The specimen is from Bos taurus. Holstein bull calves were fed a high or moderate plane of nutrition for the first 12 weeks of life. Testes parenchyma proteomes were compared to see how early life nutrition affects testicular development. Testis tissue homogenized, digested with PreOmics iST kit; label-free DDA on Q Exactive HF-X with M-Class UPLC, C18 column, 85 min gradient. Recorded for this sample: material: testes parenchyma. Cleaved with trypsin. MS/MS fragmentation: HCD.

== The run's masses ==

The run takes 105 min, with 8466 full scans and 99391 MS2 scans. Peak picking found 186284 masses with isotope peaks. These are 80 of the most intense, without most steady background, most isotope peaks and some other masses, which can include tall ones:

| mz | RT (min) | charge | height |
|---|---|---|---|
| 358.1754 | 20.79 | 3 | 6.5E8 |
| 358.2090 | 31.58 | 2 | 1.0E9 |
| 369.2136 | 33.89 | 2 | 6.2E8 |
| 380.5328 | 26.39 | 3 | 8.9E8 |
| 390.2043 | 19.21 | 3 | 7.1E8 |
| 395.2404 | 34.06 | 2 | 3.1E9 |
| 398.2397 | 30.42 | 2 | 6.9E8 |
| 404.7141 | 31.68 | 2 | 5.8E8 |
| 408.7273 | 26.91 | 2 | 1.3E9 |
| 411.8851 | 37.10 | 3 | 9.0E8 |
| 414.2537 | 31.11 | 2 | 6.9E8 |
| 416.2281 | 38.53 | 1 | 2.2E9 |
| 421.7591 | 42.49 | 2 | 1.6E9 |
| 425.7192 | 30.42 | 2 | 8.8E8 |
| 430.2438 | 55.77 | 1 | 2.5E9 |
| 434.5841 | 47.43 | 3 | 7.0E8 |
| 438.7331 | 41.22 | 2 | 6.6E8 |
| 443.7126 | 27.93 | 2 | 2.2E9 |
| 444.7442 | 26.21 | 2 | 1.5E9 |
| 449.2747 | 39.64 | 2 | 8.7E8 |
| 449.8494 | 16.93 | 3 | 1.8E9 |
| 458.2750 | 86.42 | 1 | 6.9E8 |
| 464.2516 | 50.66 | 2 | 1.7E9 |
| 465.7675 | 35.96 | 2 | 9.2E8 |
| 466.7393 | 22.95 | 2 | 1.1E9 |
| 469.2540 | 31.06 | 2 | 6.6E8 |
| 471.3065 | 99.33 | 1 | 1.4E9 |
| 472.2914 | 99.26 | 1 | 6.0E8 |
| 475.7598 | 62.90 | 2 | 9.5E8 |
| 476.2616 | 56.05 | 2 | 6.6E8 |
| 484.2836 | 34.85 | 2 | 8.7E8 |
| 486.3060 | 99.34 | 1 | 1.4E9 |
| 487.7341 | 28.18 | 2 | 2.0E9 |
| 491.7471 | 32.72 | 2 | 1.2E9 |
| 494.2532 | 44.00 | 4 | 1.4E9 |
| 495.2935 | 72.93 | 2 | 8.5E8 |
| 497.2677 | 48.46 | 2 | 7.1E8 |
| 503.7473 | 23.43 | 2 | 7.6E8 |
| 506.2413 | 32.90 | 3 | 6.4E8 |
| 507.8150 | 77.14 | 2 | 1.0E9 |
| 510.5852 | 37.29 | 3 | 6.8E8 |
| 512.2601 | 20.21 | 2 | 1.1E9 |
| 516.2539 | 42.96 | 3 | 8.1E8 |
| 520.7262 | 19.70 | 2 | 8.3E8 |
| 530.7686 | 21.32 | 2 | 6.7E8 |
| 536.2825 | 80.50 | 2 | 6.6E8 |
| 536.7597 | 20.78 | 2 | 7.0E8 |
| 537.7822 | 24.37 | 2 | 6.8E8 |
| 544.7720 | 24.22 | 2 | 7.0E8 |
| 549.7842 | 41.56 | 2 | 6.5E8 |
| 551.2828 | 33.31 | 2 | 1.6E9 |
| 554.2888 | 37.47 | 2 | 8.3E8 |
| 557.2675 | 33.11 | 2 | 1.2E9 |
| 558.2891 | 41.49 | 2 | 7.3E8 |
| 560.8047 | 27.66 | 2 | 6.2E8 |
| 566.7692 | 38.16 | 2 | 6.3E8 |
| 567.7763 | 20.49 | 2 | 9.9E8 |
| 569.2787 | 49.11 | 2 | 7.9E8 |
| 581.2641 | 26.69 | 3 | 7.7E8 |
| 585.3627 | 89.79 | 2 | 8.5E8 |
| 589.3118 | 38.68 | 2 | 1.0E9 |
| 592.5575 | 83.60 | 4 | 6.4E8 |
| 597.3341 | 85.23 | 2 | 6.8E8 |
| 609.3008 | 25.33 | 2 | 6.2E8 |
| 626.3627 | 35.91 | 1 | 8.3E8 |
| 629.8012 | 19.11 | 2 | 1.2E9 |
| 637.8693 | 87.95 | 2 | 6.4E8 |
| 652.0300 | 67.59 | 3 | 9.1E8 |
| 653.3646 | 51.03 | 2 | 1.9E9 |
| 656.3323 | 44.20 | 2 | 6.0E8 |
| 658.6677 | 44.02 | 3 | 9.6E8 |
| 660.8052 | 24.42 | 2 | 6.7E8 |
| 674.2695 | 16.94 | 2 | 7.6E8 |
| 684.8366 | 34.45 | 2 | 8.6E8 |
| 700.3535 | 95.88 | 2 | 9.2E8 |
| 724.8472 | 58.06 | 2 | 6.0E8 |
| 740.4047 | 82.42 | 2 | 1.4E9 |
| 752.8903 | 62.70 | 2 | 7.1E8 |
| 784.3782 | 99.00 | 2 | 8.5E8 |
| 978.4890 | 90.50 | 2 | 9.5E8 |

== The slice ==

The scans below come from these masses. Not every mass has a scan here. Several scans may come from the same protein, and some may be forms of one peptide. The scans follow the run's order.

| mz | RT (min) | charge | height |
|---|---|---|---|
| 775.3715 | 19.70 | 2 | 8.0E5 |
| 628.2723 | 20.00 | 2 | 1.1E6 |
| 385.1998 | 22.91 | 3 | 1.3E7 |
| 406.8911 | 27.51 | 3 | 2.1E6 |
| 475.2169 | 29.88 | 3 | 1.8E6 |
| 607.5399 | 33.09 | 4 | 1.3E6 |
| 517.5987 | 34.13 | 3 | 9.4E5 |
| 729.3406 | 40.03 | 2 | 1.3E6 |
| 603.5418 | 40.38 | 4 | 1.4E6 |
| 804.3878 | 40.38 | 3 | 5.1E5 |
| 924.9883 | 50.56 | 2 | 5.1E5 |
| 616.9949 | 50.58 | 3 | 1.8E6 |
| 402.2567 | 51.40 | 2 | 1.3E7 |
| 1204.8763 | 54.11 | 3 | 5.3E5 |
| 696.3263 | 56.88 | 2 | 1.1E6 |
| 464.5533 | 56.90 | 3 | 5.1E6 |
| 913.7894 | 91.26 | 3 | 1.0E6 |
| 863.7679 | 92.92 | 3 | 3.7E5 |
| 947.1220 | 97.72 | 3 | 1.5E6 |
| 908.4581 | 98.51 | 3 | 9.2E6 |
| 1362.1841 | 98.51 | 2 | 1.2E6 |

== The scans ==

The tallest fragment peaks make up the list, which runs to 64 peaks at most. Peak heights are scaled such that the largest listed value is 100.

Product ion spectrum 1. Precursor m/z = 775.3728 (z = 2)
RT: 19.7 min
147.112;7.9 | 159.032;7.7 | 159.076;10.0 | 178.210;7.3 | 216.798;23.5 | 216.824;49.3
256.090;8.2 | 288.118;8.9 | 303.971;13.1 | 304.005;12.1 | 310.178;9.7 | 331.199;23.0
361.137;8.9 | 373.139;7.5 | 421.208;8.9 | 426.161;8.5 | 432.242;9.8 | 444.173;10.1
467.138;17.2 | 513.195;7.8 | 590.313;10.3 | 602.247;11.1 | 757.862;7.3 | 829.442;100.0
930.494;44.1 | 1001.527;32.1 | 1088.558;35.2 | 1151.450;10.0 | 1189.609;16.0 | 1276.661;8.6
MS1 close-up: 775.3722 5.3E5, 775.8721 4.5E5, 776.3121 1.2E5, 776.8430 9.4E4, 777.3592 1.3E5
Fragment ions: {"147.112": "y1", "331.199": "y3", "432.242": "y4", "590.313": "y6", "829.442": "y9", "930.494": "y10", "1001.527": "y11", "1088.558": "y12", "1189.609": "y13", "1276.661": "y14", "159.076": "b2", "361.137": "b4", "256.090": "b3-H2O", "444.173": "b5-H2O", "602.247": "b7-H2O"}
Call: ASDSTSATPAAASTPSK
Match probability: 0.99
Protein: CDKN1A interacting zinc finger protein 1 (CIZ1, A0AAA9RYD6)

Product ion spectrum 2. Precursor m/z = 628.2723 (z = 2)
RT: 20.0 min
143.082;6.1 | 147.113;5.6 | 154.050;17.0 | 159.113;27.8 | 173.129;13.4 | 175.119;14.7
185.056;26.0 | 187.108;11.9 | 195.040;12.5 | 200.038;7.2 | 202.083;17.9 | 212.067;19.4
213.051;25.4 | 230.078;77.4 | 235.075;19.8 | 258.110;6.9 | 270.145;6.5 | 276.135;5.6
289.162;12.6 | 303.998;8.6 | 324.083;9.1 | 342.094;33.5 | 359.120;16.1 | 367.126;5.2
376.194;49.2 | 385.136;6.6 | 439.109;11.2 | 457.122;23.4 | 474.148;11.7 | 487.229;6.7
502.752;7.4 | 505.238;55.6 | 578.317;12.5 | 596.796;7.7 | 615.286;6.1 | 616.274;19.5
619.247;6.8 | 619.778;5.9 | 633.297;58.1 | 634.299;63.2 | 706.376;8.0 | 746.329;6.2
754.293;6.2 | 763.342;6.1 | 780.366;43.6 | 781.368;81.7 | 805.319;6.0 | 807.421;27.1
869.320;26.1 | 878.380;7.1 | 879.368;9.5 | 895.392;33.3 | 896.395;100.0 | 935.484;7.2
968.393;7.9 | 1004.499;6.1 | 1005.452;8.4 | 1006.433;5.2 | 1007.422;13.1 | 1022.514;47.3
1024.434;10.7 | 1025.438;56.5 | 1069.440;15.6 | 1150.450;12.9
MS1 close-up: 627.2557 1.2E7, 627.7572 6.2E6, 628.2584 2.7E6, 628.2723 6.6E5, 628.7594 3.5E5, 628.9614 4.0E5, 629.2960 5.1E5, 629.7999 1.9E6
Fragment ions: {"147.113": "y1", "754.293": "y6", "869.320": "y7", "968.393": "y8", "1069.440": "y9", "187.108": "b2", "805.319": "y7-CH4SO", "270.145": "b3-H2O", "159.113": "a2"}
Call: SVTVDSM[Oxidation]DEEK
Match probability: 0.90
Protein: General transcription factor IIE subunit 2 (GTF2E2, Q2KJF9)
Probable co-eluting peptide: DNEDFQESNR (2+), giving y1 175.119, b2 230.078, y2 289.162, b3 359.120, y3 376.194, b4 474.148, y4 505.238, y5 633.297, y6 780.366, y7 895.392, y8 1024.434

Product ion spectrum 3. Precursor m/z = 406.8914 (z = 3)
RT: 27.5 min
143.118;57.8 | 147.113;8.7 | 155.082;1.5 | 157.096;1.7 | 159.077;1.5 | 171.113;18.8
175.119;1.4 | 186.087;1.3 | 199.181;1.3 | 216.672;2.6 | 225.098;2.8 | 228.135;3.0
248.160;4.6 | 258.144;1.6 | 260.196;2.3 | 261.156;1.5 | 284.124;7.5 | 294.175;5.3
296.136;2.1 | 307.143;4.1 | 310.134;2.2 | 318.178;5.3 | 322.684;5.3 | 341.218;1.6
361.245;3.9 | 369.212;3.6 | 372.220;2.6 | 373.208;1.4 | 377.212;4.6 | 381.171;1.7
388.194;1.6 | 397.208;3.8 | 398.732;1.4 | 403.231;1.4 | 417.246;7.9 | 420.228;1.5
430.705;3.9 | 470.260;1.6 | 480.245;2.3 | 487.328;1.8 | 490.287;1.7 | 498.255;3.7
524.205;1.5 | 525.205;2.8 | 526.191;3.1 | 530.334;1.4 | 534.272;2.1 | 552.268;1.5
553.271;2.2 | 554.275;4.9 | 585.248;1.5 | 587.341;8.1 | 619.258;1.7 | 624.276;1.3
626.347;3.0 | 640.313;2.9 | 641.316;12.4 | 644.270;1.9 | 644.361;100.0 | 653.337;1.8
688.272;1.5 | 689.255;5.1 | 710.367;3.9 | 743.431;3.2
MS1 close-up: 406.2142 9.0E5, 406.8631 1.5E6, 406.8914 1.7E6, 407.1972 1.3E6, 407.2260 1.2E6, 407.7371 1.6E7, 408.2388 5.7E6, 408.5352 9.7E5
Fragment ions: {"147.113": "y1", "260.196": "y2", "487.328": "y5", "373.208": "y10+++", "619.258": "b5", "310.134": "b5++", "430.705": "b8++", "480.245": "b9++"}
Call: THNEHLAGVLK
Match probability: 0.65
Other possibilities: HSGQDVHVVLK (confidence 0.15)
More than one sequence is compatible with the scan.
Protein: General transcription factor IIE subunit 2 (GTF2E2, Q2KJF9), if the peptide is right

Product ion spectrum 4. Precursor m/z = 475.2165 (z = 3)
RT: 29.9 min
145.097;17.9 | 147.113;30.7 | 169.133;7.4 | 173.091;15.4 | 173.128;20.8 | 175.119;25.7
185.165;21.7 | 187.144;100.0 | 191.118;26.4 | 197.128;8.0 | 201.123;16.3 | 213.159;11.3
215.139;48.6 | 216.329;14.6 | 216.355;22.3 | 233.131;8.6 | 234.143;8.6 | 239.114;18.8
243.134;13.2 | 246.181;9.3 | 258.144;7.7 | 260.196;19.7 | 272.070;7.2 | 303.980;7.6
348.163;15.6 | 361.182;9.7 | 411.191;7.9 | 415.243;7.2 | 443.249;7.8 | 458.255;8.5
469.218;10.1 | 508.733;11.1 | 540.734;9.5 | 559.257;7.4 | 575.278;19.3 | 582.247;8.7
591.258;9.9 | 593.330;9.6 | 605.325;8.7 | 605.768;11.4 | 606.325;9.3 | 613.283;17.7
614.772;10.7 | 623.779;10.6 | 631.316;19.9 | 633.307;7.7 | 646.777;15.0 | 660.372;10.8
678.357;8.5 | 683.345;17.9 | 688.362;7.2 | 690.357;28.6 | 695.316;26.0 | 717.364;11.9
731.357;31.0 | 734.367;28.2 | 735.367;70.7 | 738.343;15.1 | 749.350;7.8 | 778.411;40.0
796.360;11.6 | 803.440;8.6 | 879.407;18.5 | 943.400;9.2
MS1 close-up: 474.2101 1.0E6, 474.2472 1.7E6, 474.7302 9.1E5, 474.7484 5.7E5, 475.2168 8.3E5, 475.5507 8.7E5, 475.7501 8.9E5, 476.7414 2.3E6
Fragment ions: {"175.119": "y1", "469.218": "y3", "695.316": "y5", "348.163": "y5++", "796.360": "y6", "943.400": "y7", "540.734": "y8++", "591.258": "y9++", "243.134": "b2", "631.316": "y5-CH4SO", "879.407": "y7-CH4SO", "508.733": "y8-CH4SO++", "559.257": "y9-CH4SO++", "582.247": "y9-H2O++", "646.777": "y10-H2O++", "215.139": "a2"}
Call: LETHM[Oxidation]TPEM[Oxidation]FR
Match probability: 0.99
Protein: ATP-dependent RNA helicase A (DHX9, Q28141)

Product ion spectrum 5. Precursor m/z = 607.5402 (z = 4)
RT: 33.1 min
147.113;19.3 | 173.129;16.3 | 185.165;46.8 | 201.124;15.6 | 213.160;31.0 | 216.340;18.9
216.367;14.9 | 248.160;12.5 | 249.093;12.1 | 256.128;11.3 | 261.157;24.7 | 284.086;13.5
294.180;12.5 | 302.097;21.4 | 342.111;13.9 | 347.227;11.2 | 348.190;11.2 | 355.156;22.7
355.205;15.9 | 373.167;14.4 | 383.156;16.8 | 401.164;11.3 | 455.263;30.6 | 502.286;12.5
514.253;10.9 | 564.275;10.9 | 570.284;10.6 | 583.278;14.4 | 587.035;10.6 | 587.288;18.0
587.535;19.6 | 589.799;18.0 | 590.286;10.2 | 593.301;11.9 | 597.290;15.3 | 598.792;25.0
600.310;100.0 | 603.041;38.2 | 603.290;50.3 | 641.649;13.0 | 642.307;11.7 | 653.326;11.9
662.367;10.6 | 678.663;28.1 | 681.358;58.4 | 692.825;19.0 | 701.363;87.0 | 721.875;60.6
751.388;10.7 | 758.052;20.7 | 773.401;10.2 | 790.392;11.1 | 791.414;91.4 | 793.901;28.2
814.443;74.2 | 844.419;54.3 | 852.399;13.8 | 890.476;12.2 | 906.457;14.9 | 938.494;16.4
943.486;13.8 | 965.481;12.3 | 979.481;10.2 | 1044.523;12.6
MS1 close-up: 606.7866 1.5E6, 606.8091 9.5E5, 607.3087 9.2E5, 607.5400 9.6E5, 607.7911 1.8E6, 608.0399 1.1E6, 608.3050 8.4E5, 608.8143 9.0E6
Fragment ions: {"147.113": "y1", "261.157": "y2", "721.875": "y12++", "790.392": "y13++", "570.284": "y14+++", "641.649": "y16+++", "603.041": "p-H2O++++", "603.290": "p-NH3++++"}
Call: QTM[Oxidation]QVDEHPRPQTTMEQLNK
Match probability: 0.85
Other possibilities: QTMQVDEHPRPQTTM[Oxidation]EQLNK (confidence 0.05)
The fragments leave the site open.
Protein: 3-ketoacyl-CoA thiolase, mitochondrial (ACAA2, Q3T0R7)

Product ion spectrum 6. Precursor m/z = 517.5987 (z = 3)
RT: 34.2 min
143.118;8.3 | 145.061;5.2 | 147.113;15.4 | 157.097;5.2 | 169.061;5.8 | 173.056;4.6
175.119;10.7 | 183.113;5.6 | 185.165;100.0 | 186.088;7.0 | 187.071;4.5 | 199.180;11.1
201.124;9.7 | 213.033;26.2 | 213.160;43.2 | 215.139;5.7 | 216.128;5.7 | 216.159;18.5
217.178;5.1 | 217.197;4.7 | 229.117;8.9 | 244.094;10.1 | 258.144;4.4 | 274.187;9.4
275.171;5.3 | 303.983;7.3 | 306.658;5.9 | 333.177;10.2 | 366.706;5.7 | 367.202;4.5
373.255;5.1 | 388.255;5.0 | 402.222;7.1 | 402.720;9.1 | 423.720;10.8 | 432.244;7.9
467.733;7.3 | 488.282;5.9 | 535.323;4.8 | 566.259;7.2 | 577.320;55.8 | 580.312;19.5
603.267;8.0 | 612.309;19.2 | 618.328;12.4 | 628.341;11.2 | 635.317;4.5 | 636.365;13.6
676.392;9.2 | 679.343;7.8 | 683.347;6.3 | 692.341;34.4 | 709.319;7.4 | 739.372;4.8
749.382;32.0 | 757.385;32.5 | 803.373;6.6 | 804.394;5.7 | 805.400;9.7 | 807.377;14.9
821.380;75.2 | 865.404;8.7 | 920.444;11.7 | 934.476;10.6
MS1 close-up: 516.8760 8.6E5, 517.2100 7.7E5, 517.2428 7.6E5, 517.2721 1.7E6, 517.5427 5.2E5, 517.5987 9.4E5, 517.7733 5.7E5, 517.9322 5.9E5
Fragment ions: {"147.113": "y1", "612.309": "y6", "306.658": "y6++", "683.347": "y7", "618.328": "y13++", "229.117": "b2", "333.177": "y7-H2O++", "201.124": "a2"}
Call: LDSPPGTSLAPSGHSK
Match probability: 0.90
Protein: Pyrroline-5-carboxylate reductase 1, mitochondrial (PYCR1, Q58DT4)
Probable co-eluting peptide: VLEGM[Oxidation]DVVR (2+), giving y1 175.119, b2 213.160, y2 274.187, y3 373.255, y4 488.282, y5 635.317, y6 692.341, y7 821.380

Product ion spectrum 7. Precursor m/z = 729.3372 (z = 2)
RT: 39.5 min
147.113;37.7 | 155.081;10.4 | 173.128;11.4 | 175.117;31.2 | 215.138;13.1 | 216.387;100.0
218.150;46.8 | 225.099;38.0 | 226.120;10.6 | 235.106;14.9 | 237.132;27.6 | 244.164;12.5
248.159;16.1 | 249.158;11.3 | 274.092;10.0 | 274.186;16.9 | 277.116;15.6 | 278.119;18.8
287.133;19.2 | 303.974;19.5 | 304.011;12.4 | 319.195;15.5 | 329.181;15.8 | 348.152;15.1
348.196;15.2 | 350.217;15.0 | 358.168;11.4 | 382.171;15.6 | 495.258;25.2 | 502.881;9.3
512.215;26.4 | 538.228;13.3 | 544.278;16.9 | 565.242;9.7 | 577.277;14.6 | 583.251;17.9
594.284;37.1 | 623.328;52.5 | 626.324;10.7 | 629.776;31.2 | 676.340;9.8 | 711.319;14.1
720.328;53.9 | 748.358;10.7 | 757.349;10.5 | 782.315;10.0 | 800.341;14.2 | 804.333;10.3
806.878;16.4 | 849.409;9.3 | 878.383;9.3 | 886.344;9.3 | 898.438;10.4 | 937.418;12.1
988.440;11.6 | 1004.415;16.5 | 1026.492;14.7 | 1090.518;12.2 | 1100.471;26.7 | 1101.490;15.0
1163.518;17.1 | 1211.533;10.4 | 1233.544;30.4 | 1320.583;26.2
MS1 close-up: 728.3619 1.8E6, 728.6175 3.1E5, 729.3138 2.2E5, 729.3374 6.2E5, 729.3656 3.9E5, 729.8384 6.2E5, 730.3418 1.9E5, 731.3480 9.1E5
Fragment ions: {"147.113": "y1", "248.159": "y2", "319.195": "y3", "577.277": "y5", "676.340": "y6", "1233.544": "y11", "1320.583": "y12", "225.099": "b2", "782.315": "b7", "278.119": "b3-H2O", "720.328": "p-H2O++"}
Call: HSAEGNWVEEATK
Match probability: 0.99
Protein: Dynein axonemal light chain 1 (DNAL1, Q2KID4)

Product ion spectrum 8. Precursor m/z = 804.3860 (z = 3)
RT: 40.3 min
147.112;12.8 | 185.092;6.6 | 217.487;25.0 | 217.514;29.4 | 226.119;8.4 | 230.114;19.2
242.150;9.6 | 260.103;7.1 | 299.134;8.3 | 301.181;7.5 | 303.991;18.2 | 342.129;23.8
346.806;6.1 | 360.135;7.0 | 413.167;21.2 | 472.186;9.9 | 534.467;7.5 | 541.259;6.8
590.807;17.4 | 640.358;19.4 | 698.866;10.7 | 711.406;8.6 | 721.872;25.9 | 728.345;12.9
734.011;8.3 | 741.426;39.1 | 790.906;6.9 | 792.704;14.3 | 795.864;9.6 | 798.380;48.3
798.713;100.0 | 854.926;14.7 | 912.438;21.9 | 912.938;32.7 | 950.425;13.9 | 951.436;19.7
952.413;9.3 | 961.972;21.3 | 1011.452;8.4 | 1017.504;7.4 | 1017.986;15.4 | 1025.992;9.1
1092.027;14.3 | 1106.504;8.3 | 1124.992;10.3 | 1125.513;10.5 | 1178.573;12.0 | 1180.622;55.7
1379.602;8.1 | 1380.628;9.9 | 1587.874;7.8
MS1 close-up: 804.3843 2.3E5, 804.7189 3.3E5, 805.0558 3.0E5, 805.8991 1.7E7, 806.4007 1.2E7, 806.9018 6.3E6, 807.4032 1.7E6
Fragment ions: {"147.112": "y1", "721.872": "y12++", "854.926": "y14++", "912.438": "y15++", "961.972": "y16++", "1025.992": "y17++", "230.114": "b2", "472.186": "b4-NH3", "798.380": "p-H2O+++", "798.713": "p-NH3+++", "912.938": "y15++ iso1"}
Call: QTMQVDEHPRPQTTMEQLNK
Match probability: 0.90
Protein: 3-ketoacyl-CoA thiolase, mitochondrial (ACAA2, Q3T0R7)

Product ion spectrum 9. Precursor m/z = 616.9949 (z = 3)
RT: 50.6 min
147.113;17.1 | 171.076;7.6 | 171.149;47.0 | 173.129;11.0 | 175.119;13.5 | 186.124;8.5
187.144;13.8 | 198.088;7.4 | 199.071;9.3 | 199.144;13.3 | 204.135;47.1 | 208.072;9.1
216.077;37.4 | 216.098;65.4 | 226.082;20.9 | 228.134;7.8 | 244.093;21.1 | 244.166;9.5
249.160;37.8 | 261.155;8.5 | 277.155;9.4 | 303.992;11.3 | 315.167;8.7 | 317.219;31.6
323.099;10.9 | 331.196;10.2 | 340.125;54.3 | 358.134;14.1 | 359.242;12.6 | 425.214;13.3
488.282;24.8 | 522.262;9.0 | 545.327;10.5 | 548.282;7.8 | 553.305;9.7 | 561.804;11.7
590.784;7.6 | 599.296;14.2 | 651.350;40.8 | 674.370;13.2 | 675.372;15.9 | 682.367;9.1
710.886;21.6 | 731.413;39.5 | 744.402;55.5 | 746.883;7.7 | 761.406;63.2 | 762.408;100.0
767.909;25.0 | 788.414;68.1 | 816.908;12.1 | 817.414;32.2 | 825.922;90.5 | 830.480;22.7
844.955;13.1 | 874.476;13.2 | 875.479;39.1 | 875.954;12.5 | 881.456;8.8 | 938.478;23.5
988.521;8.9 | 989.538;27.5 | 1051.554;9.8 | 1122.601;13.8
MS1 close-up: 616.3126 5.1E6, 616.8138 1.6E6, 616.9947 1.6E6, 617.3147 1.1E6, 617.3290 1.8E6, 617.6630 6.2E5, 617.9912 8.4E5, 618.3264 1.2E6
Fragment ions: {"175.119": "y1", "744.402": "y8", "881.456": "y9", "938.478": "y10", "1051.554": "y11", "1122.601": "y12", "561.804": "y12++", "682.367": "y15++", "710.886": "y16++", "767.909": "y17++", "216.098": "b2", "315.167": "b3", "198.088": "b2-H2O", "199.071": "b2-NH3"}
Call: TNVNGGAIALGHPLAGSGSR
Match probability: 0.99
Protein: 3-ketoacyl-CoA thiolase, mitochondrial (ACAA2, Q3T0R7)

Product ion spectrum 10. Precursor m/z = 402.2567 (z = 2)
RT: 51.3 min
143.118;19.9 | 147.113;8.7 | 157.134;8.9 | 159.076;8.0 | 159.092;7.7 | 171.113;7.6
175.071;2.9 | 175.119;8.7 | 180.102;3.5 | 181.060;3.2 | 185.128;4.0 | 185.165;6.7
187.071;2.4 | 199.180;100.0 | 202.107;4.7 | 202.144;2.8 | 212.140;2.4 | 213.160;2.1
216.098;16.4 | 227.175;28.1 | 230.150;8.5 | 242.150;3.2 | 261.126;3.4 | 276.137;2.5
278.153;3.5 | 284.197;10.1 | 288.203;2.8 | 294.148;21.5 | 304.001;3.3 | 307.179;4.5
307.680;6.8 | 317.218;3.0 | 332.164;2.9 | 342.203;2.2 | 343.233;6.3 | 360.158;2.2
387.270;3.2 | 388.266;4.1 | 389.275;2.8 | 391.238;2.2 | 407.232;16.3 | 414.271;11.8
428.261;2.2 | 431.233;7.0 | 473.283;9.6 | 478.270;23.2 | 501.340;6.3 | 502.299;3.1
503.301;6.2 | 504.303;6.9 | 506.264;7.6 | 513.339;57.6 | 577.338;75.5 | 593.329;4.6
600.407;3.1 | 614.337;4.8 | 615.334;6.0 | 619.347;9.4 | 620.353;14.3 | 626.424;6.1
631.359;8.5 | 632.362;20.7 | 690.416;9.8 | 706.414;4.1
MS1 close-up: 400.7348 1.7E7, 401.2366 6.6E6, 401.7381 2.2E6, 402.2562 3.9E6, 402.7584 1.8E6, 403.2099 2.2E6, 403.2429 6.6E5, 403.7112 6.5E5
Fragment ions: {"147.113": "y1", "294.148": "y2", "407.232": "y3", "478.270": "y4", "577.338": "y5", "690.416": "y6", "227.175": "b2", "230.150": "y2-CH4SO", "276.137": "y2-H2O", "343.233": "y3-CH4SO", "414.271": "y4-CH4SO", "513.339": "y5-CH4SO", "626.424": "y6-CH4SO", "199.180": "a2", "143.118": "int. VA-CO", "157.134": "int. AL-CO", "171.113": "int. VA", "185.128": "int. AL", "185.165": "int. IV-CO", "213.160": "int. IV", "261.126": "int. LM[Oxidation]", "284.197": "int. IVA", "332.164": "int. ALM[Oxidation]", "431.233": "int. VALM[Oxidation]"}
Call: LIVALM[Oxidation]K
Match probability: 0.90
Protein: Annexin A5 (ANXA5, P81287)

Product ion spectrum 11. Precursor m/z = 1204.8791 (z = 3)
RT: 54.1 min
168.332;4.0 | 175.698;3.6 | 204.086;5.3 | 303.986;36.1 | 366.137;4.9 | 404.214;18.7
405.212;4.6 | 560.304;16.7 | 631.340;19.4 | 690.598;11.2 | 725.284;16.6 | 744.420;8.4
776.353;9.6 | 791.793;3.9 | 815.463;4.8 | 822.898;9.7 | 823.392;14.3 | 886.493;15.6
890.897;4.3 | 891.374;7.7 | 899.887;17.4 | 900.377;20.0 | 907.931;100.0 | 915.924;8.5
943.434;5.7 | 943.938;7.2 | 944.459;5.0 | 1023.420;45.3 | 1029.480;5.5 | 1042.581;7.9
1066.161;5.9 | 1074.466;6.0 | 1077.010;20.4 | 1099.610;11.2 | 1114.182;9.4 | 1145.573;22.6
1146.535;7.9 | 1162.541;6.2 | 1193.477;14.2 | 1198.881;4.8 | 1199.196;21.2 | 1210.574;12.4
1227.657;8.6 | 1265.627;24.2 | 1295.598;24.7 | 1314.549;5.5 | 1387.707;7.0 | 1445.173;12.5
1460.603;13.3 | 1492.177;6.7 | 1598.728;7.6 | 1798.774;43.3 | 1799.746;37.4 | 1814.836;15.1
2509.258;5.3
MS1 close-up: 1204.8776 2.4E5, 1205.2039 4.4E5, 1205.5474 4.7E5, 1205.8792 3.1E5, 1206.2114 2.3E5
Fragment ions: {"404.214": "y4", "560.304": "y6", "631.340": "y7", "744.420": "y8", "815.463": "y9", "886.493": "y10", "1042.581": "y12", "1099.610": "y13", "1227.657": "y15", "1387.707": "y16", "822.898": "y18++", "1814.836": "y20", "907.931": "y20++", "943.434": "y21++", "1077.010": "y24++", "1210.574": "y27++", "1295.598": "y29++", "725.284": "b8", "1023.420": "b11", "1193.477": "b13", "1460.603": "b16", "1798.774": "b20", "899.887": "b20++", "1314.549": "b29++", "890.897": "b20-H2O++", "891.374": "b20-NH3++", "1198.881": "p-H2O+++", "1199.196": "p-NH3+++", "943.938": "y21++ iso1"}
Call: GSEGSP[Oxidation]GHP[Oxidation]GQP[Oxidation]GPP[Oxidation]GP[Oxidation]PGAP[Oxidation]GPC[Carbamidomethyl]C[Carbamidomethyl]GAGGVAAIAGVGAEK
Match probability: 0.20
Other possibilities: GSEGSP[Oxidation]GHP[Oxidation]GQP[Oxidation]GP[Oxidation]PGPP[Oxidation]GAP[Oxidation]GPC[Carbamidomethyl]C[Carbamidomethyl]GAGGVAAIAGVGAEK (confidence 0.20)
The fragments leave the site open.
Protein: Collagen type III alpha 1 chain (COL3A1, Q08E14), if the peptide is right

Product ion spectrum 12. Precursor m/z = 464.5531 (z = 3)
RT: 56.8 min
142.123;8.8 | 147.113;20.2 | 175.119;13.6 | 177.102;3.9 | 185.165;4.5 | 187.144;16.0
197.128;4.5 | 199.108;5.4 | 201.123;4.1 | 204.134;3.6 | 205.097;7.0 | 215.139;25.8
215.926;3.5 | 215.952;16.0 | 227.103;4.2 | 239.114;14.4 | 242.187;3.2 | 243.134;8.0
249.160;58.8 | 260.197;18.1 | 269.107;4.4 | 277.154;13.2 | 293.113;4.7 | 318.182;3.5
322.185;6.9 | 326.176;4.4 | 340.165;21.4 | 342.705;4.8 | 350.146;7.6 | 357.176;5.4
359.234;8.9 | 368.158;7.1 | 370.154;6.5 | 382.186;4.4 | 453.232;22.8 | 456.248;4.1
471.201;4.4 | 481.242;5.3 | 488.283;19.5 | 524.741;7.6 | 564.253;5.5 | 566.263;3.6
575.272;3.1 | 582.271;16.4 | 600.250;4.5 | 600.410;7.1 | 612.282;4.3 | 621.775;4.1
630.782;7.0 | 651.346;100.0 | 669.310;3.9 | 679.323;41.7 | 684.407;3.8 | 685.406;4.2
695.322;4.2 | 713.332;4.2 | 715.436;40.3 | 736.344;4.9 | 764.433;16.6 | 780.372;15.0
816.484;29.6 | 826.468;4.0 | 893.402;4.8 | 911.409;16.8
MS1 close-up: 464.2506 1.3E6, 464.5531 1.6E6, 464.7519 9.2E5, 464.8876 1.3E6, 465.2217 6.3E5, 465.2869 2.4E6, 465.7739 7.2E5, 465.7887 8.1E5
Relative to scan 4, the neutral mass is about 31.99 Da lighter. Recurring here: that scan's b2 and y1. Moved by the same mass, divided by the ion's charge: that scan's y7 to 911.409, y8++ to 524.741, y9++ to 575.272.
Fragment ions: {"175.119": "y1", "322.185": "y2", "453.232": "y3", "582.271": "y4", "679.323": "y5", "340.165": "y5++", "780.372": "y6", "911.409": "y7", "524.741": "y8++", "575.272": "y9++", "243.134": "b2", "481.242": "b4", "612.282": "b5", "713.332": "b6", "564.253": "y4-H2O", "893.402": "y7-H2O", "566.263": "y9-H2O++", "630.782": "y10-H2O++", "326.176": "b3-H2O", "695.322": "b6-H2O", "215.139": "a2", "350.146": "int. ETH-H2O", "368.158": "int. ETH", "370.154": "int. THM", "471.201": "int. THMT"}
Call: LETHMTPEMFR
Match probability: 0.99
Protein: ATP-dependent RNA helicase A (DHX9, Q28141)

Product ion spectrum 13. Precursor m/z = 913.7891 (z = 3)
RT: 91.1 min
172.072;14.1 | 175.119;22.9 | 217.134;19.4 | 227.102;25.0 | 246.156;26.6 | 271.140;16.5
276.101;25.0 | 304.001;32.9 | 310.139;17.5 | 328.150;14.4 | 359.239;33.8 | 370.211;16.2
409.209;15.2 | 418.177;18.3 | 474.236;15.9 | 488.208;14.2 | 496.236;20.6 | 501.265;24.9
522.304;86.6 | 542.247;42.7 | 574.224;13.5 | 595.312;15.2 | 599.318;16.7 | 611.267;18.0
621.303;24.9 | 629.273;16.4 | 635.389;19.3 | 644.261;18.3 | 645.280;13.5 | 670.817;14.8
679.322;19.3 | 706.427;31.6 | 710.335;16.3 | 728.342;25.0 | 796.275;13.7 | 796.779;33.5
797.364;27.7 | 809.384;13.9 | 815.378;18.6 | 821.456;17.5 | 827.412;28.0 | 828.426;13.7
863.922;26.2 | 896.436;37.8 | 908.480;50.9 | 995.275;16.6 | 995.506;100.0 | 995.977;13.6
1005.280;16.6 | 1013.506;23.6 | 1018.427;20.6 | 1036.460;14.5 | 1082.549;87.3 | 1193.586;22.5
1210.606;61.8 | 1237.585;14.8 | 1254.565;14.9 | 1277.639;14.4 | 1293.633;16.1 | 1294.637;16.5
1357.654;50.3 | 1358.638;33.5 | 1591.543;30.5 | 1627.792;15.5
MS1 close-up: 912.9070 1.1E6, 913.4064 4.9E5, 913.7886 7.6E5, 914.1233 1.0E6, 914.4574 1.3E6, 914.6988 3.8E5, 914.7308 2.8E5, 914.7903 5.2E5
Fragment ions: {"175.119": "y1", "246.156": "y2", "359.239": "y3", "522.304": "y4", "635.389": "y5", "706.427": "y6", "821.456": "y7", "908.480": "y8", "995.506": "y9", "1082.549": "y10", "1210.606": "y11", "1357.654": "y12", "679.322": "y12++", "1627.792": "y15", "863.922": "y16++", "728.342": "b7", "815.378": "b8", "1013.506": "b10", "1193.586": "y11-NH3", "670.817": "y12-NH3++", "496.236": "b5-H2O", "595.312": "b6-H2O", "710.335": "b7-H2O", "797.364": "b8-H2O", "896.436": "b9-H2O", "172.072": "int. GN", "227.102": "int. PE", "271.140": "int. VGN", "276.101": "int. M[Oxidation]Q", "310.139": "int. PET-H2O", "328.150": "int. PET", "370.211": "int. VVGN", "418.177": "int. GNVM[Oxidation]", "542.247": "int. PETVD", "629.273": "int. PETVDS"}
Call: VSPETVDSVVVGNVM[Oxidation]QSSSDAIYLAR
Match probability: 0.98
Protein: 3-ketoacyl-CoA thiolase, mitochondrial (ACAA2, Q3T0R7)

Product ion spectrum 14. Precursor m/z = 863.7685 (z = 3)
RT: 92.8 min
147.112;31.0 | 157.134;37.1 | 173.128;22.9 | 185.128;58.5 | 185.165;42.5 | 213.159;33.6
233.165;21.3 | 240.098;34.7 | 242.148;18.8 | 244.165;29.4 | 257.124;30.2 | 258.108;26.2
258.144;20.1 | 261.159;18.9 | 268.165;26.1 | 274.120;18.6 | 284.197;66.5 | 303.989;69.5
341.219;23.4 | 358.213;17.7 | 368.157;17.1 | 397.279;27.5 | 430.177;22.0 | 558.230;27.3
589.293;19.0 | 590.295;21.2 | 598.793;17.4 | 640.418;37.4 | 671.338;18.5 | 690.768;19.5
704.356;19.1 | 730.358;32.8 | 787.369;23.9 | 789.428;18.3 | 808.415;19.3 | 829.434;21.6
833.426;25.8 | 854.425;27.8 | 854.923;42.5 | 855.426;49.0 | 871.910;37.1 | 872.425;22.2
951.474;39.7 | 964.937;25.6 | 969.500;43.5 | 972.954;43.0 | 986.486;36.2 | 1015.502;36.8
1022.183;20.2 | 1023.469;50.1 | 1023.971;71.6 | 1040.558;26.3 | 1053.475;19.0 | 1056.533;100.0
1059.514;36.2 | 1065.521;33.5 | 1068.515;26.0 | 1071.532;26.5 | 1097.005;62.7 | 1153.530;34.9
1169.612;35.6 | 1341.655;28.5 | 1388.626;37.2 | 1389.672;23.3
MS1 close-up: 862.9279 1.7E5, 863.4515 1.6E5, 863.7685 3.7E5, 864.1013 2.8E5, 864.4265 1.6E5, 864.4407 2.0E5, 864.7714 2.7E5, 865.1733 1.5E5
Fragment ions: {"147.112": "y1", "969.500": "y8", "1040.558": "y9", "1341.655": "y12", "671.338": "y12++", "871.910": "y16++", "972.954": "y18++", "1023.469": "y19++", "1097.005": "y20++", "1153.530": "y21++", "185.128": "b2", "284.197": "b3", "397.279": "b4", "258.144": "y2-H2O", "951.474": "y8-H2O", "829.434": "b8-H2O", "157.134": "a2", "1023.971": "y19++ iso1"}
Call: AIVLFTSDAC[Carbamidomethyl]GLSDVAHVESLQEK
Match probability: 0.90
Protein: COUP transcription factor 2 (NR2F2, Q9TTR7)

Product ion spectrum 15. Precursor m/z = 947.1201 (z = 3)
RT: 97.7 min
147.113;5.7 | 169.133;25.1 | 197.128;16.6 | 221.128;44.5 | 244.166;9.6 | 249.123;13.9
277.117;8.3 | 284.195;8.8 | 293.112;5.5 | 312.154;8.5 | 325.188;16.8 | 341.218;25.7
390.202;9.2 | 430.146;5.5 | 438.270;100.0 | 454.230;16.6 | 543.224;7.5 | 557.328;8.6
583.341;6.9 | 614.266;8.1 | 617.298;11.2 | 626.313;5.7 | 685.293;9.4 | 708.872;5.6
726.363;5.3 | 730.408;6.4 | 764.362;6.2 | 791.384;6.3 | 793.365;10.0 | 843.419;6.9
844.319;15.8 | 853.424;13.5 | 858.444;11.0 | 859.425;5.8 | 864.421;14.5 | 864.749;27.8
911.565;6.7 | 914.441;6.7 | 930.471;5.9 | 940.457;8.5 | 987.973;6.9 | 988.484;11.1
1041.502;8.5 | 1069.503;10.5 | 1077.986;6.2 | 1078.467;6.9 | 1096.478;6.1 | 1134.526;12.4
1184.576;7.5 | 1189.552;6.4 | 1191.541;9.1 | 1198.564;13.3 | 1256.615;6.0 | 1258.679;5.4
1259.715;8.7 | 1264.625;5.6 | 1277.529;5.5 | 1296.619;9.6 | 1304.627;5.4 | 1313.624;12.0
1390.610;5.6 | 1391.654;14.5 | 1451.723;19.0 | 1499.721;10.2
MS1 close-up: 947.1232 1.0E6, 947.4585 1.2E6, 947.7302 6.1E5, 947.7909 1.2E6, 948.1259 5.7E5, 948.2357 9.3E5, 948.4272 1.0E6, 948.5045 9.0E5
Fragment ions: {"147.113": "y1", "244.166": "y2", "341.218": "y3", "438.270": "y4", "914.441": "y15++", "987.973": "y16++", "1069.503": "y17++", "249.123": "b2", "1078.467": "b17++", "1189.552": "y19-NH3++", "221.128": "a2", "325.188": "int. PVQ", "454.230": "int. PVQE", "764.362": "int. PVQEYF"}
Call: TFPVQEYFLEDC[Carbamidomethyl]IQM[Oxidation]THFVPPPK
Match probability: 0.90
Protein: ATP-dependent RNA helicase A (DHX9, Q28141)
Probable co-eluting peptide: EFLLSLDDAVDETEAVK (2+), giving b2 277.117, b3 390.202, y11 1191.541, y12 1304.627, y13 1391.654

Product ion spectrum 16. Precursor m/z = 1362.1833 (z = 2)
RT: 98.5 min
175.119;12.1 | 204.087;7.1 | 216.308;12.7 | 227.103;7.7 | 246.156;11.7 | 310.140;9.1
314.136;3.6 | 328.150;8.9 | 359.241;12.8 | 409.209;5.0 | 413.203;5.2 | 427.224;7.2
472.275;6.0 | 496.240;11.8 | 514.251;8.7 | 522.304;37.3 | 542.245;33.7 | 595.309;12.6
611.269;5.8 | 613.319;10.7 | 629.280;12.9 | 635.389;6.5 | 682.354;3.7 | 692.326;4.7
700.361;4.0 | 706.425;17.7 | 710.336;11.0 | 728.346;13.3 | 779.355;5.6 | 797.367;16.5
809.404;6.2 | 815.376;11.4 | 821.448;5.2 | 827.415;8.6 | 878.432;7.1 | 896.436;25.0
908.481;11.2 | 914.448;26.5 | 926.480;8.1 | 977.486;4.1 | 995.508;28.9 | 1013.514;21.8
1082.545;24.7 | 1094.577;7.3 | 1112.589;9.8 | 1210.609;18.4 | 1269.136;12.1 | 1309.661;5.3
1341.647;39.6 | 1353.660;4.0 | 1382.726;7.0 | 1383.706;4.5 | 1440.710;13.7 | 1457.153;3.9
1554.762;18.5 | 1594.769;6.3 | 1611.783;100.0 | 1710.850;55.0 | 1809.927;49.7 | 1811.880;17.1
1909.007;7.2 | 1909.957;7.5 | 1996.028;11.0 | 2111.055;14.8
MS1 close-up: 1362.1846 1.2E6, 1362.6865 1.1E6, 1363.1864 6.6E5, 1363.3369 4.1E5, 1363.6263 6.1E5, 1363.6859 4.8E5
Against scan 13, the neutral mass is about 15.99 Da lighter. Recurring here: scan 13's y4, y5, y6, y7, y8, y9, y10 and y11. Moved by the same mass: scan 13's y12 to 1341.647, y15 to 1611.783.
Fragment ions: {"175.119": "y1", "246.156": "y2", "359.241": "y3", "522.304": "y4", "635.389": "y5", "706.425": "y6", "821.448": "y7", "908.481": "y8", "995.508": "y9", "1082.545": "y10", "1210.609": "y11", "1341.647": "y12", "1440.710": "y13", "1554.762": "y14", "1611.783": "y15", "1710.850": "y16", "1809.927": "y17", "1996.028": "y19", "2111.055": "y20", "1269.136": "y24++", "413.203": "b4", "514.251": "b5", "613.319": "b6", "728.346": "b7", "815.376": "b8", "914.448": "b9", "1013.514": "b10", "1112.589": "b11", "1382.726": "b14", "1594.769": "y15-NH3", "496.240": "b5-H2O", "595.309": "b6-H2O", "710.336": "b7-H2O", "797.367": "b8-H2O", "896.436": "b9-H2O", "1094.577": "b11-H2O", "1353.660": "p-NH3++", "227.103": "int. PE", "310.140": "int. PET-H2O", "314.136": "int. SPE", "328.150": "int. PET", "542.245": "int. PETVD", "629.280": "int. PETVDS"}
Call: VSPETVDSVVVGNVMQSSSDAIYLAR
Match probability: 0.99
Protein: 3-ketoacyl-CoA thiolase, mitochondrial (ACAA2, Q3T0R7)

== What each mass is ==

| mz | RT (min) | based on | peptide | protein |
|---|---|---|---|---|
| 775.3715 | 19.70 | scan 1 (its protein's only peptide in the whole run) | ASDSTSATPAAASTPSK | CIZ1 (rests on one peptide) |
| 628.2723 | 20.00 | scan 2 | SVTVDSM[Oxidation]DEEK | GTF2E2 |
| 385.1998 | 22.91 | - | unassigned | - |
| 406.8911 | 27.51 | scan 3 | THNEHLAGVLK (uncertain) | GTF2E2, if the peptide is right |
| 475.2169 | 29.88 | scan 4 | LETHM[Oxidation]TPEM[Oxidation]FR | DHX9 |
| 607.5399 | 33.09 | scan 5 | QTM[Oxidation]QVDEHPRPQTTMEQLNK (site uncertain) | ACAA2 |
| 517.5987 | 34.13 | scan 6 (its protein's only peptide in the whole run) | LDSPPGTSLAPSGHSK | PYCR1 (rests on one peptide) |
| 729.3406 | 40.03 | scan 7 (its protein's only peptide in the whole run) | HSAEGNWVEEATK | DNAL1 (rests on one peptide) |
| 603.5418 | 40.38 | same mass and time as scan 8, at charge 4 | QTMQVDEHPRPQTTMEQLNK | ACAA2 |
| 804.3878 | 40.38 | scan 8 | QTMQVDEHPRPQTTMEQLNK | ACAA2 |
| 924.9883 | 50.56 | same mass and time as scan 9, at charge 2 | TNVNGGAIALGHPLAGSGSR | ACAA2 |
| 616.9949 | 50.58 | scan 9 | TNVNGGAIALGHPLAGSGSR | ACAA2 |
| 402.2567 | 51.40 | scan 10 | LIVALM[Oxidation]K | ANXA5 |
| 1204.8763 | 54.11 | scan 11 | GSEGSP[Oxidation]GHP[Oxidation]GQP[Oxidation]GPP[Oxidation]GP[Oxidation]PGAP[Oxidation]GPC[Carbamidomethyl]C[Carbamidomethyl]GAGGVAAIAGVGAEK (only a guess) | COL3A1, if the peptide is right |
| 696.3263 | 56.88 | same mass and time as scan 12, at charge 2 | LETHMTPEMFR | DHX9 |
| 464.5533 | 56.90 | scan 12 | LETHMTPEMFR | DHX9 |
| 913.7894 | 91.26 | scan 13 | VSPETVDSVVVGNVM[Oxidation]QSSSDAIYLAR | ACAA2 |
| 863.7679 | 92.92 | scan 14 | AIVLFTSDAC[Carbamidomethyl]GLSDVAHVESLQEK | NR2F2 |
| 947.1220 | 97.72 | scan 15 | TFPVQEYFLEDC[Carbamidomethyl]IQM[Oxidation]THFVPPPK | DHX9 |
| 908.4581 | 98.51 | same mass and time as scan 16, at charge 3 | VSPETVDSVVVGNVMQSSSDAIYLAR | ACAA2 |
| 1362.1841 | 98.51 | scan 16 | VSPETVDSVVVGNVMQSSSDAIYLAR | ACAA2 |

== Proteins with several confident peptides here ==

- Scans 4, 12 and 15: 2 peptides of ATP-dependent RNA helicase A (DHX9, Q28141). These scans cover residues 564-586 and 782-792 of its 1287 residues.
- Scans 5, 8, 9, 13 and 16: 3 peptides of 3-ketoacyl-CoA thiolase, mitochondrial (ACAA2, Q3T0R7). These scans cover residues 46-71, 215-234 and 341-360 of its 397 residues.